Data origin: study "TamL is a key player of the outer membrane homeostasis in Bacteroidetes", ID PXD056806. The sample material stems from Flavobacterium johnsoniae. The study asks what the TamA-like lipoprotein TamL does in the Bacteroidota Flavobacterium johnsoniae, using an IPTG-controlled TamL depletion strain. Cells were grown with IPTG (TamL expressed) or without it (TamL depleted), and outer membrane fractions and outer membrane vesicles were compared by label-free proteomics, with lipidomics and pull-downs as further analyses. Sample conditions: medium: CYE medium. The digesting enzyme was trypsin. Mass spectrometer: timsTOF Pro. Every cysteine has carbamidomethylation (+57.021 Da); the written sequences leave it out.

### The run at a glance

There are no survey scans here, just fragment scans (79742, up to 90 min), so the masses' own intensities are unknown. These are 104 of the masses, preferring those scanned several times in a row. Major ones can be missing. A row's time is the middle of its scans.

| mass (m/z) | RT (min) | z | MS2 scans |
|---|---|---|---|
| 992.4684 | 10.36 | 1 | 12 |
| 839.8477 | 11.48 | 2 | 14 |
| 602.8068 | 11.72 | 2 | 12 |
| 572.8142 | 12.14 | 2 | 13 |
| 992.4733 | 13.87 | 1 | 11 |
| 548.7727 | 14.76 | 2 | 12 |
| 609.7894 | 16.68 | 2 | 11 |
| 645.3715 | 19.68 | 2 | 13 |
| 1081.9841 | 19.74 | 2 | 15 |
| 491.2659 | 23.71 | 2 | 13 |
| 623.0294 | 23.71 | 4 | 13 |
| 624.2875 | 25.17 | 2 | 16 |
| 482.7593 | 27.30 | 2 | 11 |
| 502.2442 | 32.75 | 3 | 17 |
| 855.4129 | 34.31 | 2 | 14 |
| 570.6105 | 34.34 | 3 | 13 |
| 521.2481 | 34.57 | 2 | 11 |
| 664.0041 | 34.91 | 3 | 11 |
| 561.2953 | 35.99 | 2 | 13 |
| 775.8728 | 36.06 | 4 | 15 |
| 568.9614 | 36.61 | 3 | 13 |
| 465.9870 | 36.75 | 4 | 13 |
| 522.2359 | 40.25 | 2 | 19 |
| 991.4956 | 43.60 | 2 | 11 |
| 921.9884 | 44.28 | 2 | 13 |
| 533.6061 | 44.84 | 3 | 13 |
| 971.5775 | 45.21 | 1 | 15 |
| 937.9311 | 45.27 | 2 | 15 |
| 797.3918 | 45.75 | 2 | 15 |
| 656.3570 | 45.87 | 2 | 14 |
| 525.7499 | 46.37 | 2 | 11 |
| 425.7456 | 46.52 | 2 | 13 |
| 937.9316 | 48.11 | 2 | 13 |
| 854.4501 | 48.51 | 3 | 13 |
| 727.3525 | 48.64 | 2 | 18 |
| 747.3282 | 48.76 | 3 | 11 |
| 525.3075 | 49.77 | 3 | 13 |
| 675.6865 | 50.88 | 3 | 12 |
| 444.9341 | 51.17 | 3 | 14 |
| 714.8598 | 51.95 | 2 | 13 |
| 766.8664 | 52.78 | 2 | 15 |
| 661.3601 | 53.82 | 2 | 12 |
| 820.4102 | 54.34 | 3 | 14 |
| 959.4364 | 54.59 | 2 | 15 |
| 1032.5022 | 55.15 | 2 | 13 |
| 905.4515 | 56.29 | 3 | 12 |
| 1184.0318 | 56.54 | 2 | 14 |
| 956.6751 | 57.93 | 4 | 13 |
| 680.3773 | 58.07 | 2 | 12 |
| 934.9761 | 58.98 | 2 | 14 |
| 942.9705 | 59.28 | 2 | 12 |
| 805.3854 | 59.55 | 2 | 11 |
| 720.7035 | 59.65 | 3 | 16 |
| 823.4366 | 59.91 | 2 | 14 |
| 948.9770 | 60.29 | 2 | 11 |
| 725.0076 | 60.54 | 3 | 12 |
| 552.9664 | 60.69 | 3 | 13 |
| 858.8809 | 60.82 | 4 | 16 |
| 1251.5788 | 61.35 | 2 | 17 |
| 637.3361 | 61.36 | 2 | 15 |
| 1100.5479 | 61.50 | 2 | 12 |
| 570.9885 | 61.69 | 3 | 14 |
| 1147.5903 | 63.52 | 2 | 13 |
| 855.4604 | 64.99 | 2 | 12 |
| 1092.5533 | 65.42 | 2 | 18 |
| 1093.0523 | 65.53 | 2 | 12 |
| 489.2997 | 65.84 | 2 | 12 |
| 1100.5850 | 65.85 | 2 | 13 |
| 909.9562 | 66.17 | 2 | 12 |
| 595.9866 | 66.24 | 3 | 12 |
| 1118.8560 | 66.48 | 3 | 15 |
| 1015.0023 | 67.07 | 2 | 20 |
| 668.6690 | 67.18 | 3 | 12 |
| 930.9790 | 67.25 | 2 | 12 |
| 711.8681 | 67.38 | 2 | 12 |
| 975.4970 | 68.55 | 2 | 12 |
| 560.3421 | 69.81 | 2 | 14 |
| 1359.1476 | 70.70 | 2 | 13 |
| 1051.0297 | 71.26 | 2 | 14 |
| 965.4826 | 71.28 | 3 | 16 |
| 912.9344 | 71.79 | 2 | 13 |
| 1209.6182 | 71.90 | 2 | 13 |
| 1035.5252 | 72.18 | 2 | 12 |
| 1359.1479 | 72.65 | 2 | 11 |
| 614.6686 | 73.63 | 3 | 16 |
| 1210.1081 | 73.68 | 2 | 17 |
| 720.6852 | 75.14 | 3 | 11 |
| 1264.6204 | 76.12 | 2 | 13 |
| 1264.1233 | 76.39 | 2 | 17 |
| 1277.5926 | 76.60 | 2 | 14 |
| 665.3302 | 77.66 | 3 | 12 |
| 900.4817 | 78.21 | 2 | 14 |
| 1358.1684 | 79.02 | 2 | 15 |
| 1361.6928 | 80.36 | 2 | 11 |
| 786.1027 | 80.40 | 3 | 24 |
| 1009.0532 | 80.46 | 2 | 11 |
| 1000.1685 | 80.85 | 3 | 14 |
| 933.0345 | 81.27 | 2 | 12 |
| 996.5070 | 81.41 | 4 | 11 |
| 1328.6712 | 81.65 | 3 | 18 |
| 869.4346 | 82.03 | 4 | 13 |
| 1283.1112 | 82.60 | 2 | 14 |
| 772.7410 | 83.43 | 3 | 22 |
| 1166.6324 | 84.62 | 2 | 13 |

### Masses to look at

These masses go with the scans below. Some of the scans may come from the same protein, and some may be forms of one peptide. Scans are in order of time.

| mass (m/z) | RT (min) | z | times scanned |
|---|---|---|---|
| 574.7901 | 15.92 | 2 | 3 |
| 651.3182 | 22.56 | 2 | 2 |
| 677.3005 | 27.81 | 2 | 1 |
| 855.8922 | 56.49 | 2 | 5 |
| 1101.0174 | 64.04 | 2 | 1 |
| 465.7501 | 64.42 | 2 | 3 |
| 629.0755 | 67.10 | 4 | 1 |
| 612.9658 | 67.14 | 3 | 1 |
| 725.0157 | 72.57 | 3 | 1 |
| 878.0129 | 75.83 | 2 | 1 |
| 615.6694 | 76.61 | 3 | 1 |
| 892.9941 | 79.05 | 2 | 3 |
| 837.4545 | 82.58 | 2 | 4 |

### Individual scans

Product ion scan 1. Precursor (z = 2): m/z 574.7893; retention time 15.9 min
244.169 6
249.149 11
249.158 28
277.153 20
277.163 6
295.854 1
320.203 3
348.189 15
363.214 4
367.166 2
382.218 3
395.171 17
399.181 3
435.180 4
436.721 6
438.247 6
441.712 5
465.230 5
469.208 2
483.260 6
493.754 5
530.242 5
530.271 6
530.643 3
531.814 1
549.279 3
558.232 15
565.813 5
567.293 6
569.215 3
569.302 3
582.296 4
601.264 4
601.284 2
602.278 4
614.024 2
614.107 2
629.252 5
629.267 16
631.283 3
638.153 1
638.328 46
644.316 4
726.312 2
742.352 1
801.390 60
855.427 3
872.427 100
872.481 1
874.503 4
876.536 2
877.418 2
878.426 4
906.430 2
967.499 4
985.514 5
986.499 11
What each peak is: y_2 at 244.169; a_2 at 249.158; b_2 at 277.153; a_3 at 320.203; b_3 at 348.189; y_3-H2O at 363.214; internal-AEGH at 395.171; y_8++ at 436.721; y_4 at 438.247; y_5-H2O at 549.279; y_5 at 567.293; b_5 at 582.296; y_6 at 638.328; y_7 at 801.390; y_8 at 872.427; y_9-H2O at 967.499; y_9 at 985.514
Peptide call: YLAYAEGHPK
How sure: 99%

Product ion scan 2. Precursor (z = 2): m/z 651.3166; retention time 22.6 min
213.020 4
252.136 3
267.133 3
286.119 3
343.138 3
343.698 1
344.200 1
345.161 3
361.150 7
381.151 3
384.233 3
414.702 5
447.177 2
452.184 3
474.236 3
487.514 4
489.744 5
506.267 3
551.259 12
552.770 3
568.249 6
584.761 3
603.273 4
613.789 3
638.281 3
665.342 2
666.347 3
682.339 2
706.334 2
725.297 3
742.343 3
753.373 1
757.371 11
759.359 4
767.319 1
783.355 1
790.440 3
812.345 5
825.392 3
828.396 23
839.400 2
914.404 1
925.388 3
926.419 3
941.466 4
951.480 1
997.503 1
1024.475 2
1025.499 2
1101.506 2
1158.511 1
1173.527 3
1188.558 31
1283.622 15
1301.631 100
What each peak is: b_3-H2O at 343.138; b_3 at 361.150; internal-HNE at 381.151; y_7++ at 414.702; internal-AHNE at 452.184; b_4 at 474.236; y_4 at 506.267; y_9++ at 551.259; y_5-NH3 at 603.273; b_6 at 682.339; y_6 at 757.371; y_7 at 828.396; y_8 at 941.466; b_9 at 1024.475; y_9 at 1101.506; y_10 at 1188.558; precursor at 1301.631
Peptide call: LSCIAHNEVMK
How sure: 99%

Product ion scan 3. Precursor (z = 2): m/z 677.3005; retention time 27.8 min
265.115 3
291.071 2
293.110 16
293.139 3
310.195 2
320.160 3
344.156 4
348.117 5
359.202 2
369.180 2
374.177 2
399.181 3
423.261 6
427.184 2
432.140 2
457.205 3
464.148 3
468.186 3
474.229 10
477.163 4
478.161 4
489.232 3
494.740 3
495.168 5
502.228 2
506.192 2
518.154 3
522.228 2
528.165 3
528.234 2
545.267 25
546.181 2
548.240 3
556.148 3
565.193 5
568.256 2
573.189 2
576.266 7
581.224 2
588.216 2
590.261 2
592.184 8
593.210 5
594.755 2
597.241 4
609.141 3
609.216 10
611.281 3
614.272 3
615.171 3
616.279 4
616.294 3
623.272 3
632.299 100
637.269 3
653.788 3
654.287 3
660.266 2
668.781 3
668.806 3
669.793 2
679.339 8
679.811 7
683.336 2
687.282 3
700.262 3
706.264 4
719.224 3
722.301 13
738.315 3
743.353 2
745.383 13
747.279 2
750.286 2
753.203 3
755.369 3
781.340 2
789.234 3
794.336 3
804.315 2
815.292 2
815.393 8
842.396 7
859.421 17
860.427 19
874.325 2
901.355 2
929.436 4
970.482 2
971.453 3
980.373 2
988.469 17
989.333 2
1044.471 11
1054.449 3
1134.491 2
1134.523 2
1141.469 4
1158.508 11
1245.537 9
What each peak is: internal-YE at 293.110; b_3-H2O at 348.117; y_3 at 359.202; y_4-NH3 at 457.205; y_4 at 474.229; b_4-H2O at 477.163; y_9++ at 494.740; b_4 at 495.168; y_5-NH3 at 528.234; y_5 at 545.267; y_10++ at 576.266; b_5-NH3 at 592.184; b_5 at 609.216; y_11-NH3++ at 611.281; y_6 at 632.299; precursor-NH3++ at 668.781; b_6 at 722.301; y_7 at 745.383; y_8-NH3 at 842.396; y_8 at 859.421; y_9-NH3 at 971.453; y_9 at 988.469; y_10-NH3 at 1134.491
Peptide call: DSYENLSADSPR
How sure: 99%

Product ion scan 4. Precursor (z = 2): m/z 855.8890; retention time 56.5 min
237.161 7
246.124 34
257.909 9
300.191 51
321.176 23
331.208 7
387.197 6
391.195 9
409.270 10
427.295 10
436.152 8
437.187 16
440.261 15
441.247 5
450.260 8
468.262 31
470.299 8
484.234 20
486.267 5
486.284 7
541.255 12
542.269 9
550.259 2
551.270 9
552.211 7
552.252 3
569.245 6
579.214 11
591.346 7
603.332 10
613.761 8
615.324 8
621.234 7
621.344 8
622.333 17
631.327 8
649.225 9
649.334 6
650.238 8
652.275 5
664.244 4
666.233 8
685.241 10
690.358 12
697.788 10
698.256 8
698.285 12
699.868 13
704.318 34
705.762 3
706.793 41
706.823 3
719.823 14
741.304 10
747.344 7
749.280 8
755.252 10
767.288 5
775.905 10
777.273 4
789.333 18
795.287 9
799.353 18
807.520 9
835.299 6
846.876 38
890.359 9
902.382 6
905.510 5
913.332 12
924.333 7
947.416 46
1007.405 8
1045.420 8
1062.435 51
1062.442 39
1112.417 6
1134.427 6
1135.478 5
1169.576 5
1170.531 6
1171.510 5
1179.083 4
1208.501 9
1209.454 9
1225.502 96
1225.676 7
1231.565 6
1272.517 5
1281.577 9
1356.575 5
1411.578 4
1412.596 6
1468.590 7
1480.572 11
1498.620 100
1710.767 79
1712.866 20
What each peak is: b_3 at 300.191; y_3 at 321.176; b_4-H2O at 468.262; y_4 at 484.234; b_4 at 486.267; y_5 at 541.255; internal-SWYD at 552.211; b_5-H2O at 631.327; b_5 at 649.334; y_11-NH3++ at 697.788; y_11-NH3++ iso1 at 698.285; y_6 at 704.318; y_12-NH3++ at 741.304; y_13++ at 799.353; precursor-H2O++ at 846.876; y_8 at 947.416; y_9-NH3 at 1045.420; y_9 at 1062.435; b_9 at 1170.531; y_10 at 1225.502; y_11 at 1411.578; y_12 at 1498.620; precursor at 1710.767
Peptide call: LVSWYDNEYGYSSK
How sure: 99%

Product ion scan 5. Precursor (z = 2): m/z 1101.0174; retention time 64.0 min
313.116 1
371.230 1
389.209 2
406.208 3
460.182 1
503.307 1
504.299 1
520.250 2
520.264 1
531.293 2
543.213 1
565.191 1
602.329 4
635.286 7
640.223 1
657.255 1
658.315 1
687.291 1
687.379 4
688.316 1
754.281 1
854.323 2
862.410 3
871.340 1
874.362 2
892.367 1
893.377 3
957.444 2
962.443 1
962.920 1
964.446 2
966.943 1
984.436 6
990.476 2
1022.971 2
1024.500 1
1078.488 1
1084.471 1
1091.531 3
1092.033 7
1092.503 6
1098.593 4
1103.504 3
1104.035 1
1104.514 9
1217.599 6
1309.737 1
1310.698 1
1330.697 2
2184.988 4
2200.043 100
What each peak is: y_3 at 406.208; y_4 at 520.250; y_5 at 635.286; b_5-NH3 at 640.223; b_5 at 657.255; b_6-H2O at 754.281; b_7-NH3 at 854.323; y_7 at 862.410; b_7 at 871.340; b_8 at 984.436; y_8 at 990.476; precursor-NH3++ at 1092.503; y_9 at 1104.514; y_10 at 1217.599; y_11 at 1330.697
Peptide call: YYDNTDVLLNQNIDNQMK
How sure: 99%
Further peaks fit a co-eluting peptide: GVITDSDGM(ox)PLPGASVAVQGGQK [z=2] - b_4 at 371.230; y_7 at 687.379; b_7 at 688.316; y_12 at 1098.593

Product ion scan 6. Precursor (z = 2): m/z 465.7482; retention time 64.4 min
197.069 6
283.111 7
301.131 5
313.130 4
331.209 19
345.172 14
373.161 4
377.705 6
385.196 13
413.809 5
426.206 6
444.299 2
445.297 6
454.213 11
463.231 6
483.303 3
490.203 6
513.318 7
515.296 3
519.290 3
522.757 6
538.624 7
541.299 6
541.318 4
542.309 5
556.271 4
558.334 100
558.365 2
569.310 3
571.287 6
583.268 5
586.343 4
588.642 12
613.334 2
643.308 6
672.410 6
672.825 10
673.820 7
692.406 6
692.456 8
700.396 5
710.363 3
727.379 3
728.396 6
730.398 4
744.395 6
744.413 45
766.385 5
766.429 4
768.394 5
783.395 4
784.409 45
What each peak is: internal-WN at 301.131; y_3 at 331.209; a_2 at 345.172; b_2 at 373.161; y_4 at 444.299; y_5-NH3 at 541.318; y_5 at 558.334; b_4-NH3 at 583.268; y_6-NH3 at 727.379; y_6 at 744.413
Peptide call: WWNIGVR
How sure: 98%

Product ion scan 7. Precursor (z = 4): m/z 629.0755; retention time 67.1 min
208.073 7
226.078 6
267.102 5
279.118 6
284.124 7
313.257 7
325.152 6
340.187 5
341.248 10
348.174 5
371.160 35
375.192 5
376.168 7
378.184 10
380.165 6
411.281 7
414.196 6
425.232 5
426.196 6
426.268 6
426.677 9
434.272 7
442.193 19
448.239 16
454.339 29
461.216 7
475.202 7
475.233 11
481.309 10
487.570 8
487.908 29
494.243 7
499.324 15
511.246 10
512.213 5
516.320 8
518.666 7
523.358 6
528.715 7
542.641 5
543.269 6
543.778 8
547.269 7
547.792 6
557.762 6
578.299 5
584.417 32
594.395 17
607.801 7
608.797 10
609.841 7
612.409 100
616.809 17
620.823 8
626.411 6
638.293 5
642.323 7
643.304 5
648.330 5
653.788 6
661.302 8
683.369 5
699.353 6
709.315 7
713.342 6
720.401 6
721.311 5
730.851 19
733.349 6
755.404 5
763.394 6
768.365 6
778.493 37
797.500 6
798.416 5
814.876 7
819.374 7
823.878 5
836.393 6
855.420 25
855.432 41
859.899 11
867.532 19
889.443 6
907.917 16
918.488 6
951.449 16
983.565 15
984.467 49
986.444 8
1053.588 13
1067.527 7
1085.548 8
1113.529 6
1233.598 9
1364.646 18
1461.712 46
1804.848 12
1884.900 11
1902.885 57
What each peak is: internal-DAP at 284.124; a_3 at 313.257; b_3 at 341.248; internal-PMF at 376.168; internal-MFV at 378.184; b_9++ at 434.272; internal-PSADA at 442.193; y_4 at 448.239; b_4 at 454.339; y_13+++ at 487.570; y_14+++ at 511.246; b_5-H2O at 523.358; y_10++ at 543.269; a_6 at 584.417; b_6-H2O at 594.395; y_11-H2O++ at 607.801; b_6 at 612.409; y_11++ at 616.809; y_6 at 699.353; y_13++ at 730.851; b_15-H2O++ at 755.404; b_8-H2O at 778.493; y_7 at 798.416; y_15-H2O++ at 814.876; y_15++ at 823.878; y_8 at 855.432; b_9 at 867.532; y_18++ at 951.449; b_11 at 1053.588; y_10-H2O at 1067.527; y_10 at 1085.548; y_17 at 1804.848
Peptide call: KVIISAPSADAPMFVMGVNHETAK
How sure: 99%

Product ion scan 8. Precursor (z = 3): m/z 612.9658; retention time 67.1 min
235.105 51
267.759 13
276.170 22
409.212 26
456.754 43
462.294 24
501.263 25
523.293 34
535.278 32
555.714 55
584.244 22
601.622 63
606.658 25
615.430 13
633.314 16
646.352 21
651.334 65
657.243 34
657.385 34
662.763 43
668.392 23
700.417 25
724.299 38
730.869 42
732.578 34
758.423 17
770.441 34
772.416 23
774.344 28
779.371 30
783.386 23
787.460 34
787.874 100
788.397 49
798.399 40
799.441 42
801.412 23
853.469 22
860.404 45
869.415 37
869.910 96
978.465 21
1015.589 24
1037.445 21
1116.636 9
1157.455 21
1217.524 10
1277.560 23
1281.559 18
What each peak is: y_2-H2O at 276.170; y_3 at 409.212; y_5-H2O at 633.314; y_5 at 651.334; y_12++ at 730.869; y_13-NH3++ at 779.371; y_13++ at 787.874; y_6 at 798.399; y_14-H2O++ at 860.404; y_14++ at 869.415
Peptide call: VYNGKDFNTFEIDFK
How sure: 90%

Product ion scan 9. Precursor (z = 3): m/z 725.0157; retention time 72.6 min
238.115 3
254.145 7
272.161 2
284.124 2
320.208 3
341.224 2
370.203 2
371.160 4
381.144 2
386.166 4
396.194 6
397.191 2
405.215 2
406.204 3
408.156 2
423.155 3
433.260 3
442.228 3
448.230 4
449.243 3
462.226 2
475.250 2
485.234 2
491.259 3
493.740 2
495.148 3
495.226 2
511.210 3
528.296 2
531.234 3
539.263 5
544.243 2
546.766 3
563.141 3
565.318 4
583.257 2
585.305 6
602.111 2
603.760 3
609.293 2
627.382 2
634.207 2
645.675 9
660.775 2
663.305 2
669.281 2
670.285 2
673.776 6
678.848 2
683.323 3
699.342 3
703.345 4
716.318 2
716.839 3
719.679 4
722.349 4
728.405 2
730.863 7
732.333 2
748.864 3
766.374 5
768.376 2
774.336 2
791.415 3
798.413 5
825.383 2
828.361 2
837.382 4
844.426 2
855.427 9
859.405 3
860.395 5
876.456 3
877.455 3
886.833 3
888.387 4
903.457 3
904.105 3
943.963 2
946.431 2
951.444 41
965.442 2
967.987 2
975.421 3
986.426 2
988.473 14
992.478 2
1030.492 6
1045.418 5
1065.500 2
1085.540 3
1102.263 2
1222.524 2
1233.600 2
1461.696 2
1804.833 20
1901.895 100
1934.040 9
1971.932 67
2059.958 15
Compared with scan 7, this peptide measures about 340.25 Da lighter. The peaks in common include that scan's y_6, y_7, y_8, y_10, y_13++, y_17 and y_18++. Moved by the same mass: that scan's b_6 to 272.161 (b_3 here).
What each peak is: b_3 at 272.161; internal-DAP at 284.124; y_9-NH3++ at 485.234; y_9++ at 493.740; y_5 at 585.305; y_6 at 699.342; y_13-NH3++ at 722.349; y_13++ at 730.863; y_14++ at 766.374; y_7 at 798.413; y_8 at 855.427; y_16++ at 859.405; y_18++ at 951.444; y_20++ at 1030.492; y_10 at 1085.540; y_17 at 1804.833; y_18 at 1901.895; y_20 at 2059.958
Peptide call: ISAPSADAPMFVMGVNHETAK
How sure: 99%

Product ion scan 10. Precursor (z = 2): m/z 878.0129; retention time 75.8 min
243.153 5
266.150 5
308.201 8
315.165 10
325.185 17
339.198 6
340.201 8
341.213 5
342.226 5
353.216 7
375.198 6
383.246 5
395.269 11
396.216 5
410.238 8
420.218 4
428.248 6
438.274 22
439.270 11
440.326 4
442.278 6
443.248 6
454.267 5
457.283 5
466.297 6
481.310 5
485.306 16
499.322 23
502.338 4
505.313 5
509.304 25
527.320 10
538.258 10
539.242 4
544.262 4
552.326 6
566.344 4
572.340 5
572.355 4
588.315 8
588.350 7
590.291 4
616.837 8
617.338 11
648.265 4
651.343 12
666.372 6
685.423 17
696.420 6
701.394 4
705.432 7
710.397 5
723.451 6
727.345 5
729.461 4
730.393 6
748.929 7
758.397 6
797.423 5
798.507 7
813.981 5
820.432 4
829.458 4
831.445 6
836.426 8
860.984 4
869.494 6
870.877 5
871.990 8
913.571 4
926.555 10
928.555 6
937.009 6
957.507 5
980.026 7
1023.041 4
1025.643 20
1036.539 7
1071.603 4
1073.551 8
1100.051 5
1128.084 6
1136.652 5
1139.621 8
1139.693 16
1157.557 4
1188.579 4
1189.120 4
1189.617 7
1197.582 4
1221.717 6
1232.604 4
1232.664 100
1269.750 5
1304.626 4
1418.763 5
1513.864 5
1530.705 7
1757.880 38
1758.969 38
What each peak is: b_4 at 341.213; y_4 at 485.306; y_5 at 572.340; y_6 at 685.423; b_7 at 730.393; y_13-NH3++ at 748.929; y_7 at 798.507; y_14++ at 813.981; b_8 at 829.458; precursor-NH3++ at 869.494; y_8 at 926.555; b_9 at 957.507; y_9 at 1025.643; y_10 at 1139.693; y_13 at 1513.864
Peptide call: GAIVFQNVQIISPLQK
How sure: 99%

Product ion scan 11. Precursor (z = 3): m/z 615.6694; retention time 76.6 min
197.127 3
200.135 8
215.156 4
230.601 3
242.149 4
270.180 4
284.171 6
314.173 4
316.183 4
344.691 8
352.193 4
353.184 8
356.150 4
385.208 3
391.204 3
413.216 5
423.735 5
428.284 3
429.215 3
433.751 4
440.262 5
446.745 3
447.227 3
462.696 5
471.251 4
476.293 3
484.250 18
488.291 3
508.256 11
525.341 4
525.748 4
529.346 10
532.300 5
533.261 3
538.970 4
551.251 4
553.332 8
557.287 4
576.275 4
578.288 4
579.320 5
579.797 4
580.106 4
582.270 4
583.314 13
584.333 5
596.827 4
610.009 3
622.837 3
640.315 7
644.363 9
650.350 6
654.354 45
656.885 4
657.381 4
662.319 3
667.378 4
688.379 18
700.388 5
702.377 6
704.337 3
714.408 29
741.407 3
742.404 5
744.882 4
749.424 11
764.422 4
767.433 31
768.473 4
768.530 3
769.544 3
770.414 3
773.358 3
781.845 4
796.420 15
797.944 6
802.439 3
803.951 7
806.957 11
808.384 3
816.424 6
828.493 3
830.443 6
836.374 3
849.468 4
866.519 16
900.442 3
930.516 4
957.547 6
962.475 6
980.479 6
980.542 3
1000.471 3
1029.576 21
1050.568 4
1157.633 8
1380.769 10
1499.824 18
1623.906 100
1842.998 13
What each peak is: internal-AVA at 242.149; y_2 at 284.171; y_3 at 413.216; b_4-H2O at 429.215; y_8++ at 433.751; b_4 at 447.227; y_4 at 484.250; y_10++ at 579.320; y_5 at 583.314; y_6 at 654.354; b_6 at 688.379; y_13-H2O++ at 741.407; y_7-H2O at 749.424; y_7 at 767.433; y_14-H2O++ at 797.944; y_14++ at 806.957; b_7 at 816.424; y_8-NH3 at 849.468; y_8 at 866.519; b_8-NH3 at 962.475; y_9 at 1029.576; y_10 at 1157.633; y_12-H2O at 1380.769; y_13 at 1499.824
Peptide call: MTITQLQYVLAVAEHK
How sure: 99%

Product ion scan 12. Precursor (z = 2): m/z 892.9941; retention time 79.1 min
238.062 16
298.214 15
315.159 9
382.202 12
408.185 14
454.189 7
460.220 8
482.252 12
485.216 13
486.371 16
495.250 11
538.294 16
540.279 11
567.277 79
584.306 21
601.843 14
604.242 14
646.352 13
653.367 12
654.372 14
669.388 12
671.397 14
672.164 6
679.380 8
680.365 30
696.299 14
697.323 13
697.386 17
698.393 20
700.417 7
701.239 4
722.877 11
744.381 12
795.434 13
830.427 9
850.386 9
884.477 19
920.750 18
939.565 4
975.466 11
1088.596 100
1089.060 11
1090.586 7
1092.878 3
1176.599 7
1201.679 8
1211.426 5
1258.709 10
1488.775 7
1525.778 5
What each peak is: b_3 at 298.214; y_4 at 486.371; b_6-NH3 at 567.277; b_6 at 584.306; a_7 at 669.388; b_7-H2O at 679.380; b_7-NH3 at 680.365; b_7 at 697.386; y_13++ at 744.381; precursor-NH3++ at 884.477; y_9 at 1088.596; y_10 at 1201.679; y_11 at 1258.709; b_14 at 1525.778
Peptide call: ALLDNGLPFNEDLIIK
How sure: 45%
Alternative assignments: ALLDNGIPFNEDLIIK (45%)

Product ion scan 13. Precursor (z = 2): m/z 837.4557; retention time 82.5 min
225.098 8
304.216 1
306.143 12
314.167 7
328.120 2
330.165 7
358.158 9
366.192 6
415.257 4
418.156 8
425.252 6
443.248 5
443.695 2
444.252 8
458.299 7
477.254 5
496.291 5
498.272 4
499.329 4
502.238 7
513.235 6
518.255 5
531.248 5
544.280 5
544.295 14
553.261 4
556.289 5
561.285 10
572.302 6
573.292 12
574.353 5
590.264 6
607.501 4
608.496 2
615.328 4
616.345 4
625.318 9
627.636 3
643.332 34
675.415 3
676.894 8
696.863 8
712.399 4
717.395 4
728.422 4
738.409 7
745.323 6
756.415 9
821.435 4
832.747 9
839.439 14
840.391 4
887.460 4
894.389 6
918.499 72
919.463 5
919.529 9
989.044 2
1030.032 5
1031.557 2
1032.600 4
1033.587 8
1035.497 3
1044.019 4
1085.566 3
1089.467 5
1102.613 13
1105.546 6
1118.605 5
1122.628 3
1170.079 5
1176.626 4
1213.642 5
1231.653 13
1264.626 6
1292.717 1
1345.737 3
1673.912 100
What each peak is: internal-LEA at 314.167; b_3 at 330.165; internal-ELD at 358.158; a_4 at 415.257; b_4 at 443.248; a_5 at 544.295; y_5 at 561.285; b_5 at 572.302; b_6-H2O at 625.318; b_6 at 643.332; a_7 at 728.422; b_7-H2O at 738.409; b_7 at 756.415; y_7 at 821.435; y_8 at 918.499; y_9 at 1031.557; y_10-NH3 at 1085.566; y_10 at 1102.613; y_11-H2O at 1213.642; y_11 at 1231.653
Peptide call: SEILEAIPFIGELDK
How sure: 99%

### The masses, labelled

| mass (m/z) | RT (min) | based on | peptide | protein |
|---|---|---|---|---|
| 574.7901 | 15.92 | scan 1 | YLAYAEGHPK | DUF4369 domain-containing protein (A0A1M5QN41) |
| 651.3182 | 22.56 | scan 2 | LSCIAHNEVMK | Xaa-Pro aminopeptidase (A0A1M5KY96) |
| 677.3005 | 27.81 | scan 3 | DSYENLSADSPR | Xaa-Pro aminopeptidase (A0A1M5KY96) |
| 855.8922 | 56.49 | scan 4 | LVSWYDNEYGYSSK | Glyceraldehyde-3-phosphate dehydrogenase (A0A1M6XR97) |
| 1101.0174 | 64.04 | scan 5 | YYDNTDVLLNQNIDNQMK | Type IX secretion system membrane protein, PorP/SprF family (A0A1M5M9Y4) |
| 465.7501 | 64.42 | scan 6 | WWNIGVR | Xaa-Pro aminopeptidase (A0A1M5KY96) |
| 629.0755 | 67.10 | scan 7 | KVIISAPSADAPMFVMGVNHETAK | Glyceraldehyde-3-phosphate dehydrogenase (A0A1M6XR97) |
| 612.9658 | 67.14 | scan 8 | VYNGKDFNTFEIDFK | Xaa-Pro aminopeptidase (A0A1M5KY96) |
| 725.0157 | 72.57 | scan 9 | ISAPSADAPMFVMGVNHETAK | Glyceraldehyde-3-phosphate dehydrogenase (A0A1M6XR97) |
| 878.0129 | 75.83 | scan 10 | GAIVFQNVQIISPLQK | LysR family transcriptional regulator, hydrogen peroxide-inducible genes activator (A0A1M5J0J2) |
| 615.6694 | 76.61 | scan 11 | MTITQLQYVLAVAEHK | LysR family transcriptional regulator, hydrogen peroxide-inducible genes activator (A0A1M5J0J2) |
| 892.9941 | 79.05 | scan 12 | ALLDNGLPFNEDLIIK (I or L uncertain) | Transcriptional regulator, LacI family (A0A1M6QQ19) |
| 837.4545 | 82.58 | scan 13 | SEILEAIPFIGELDK | Uncharacterized protein (A0A1M5J024) |

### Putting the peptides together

- Scans 2, 3, 6 and 8: 4 peptides of Xaa-Pro aminopeptidase (SAMN05444388_103261, A0A1M5KY96). These scans cover residues 134-148, 220-230, 417-423 and 433-444 of its 467 residues.
- Scans 4, 7 and 9: 3 peptides of Glyceraldehyde-3-phosphate dehydrogenase (SAMN05444388_10260, A0A1M6XR97). These scans cover residues 117-140 and 309-322 of its 334 residues.
- Scans 10 and 11: 2 peptides of LysR family transcriptional regulator, hydrogen peroxide-inducible genes activator (SAMN05444388_102323, A0A1M5J0J2). These scans cover residues 1-16 and 297-312 of its 313 residues.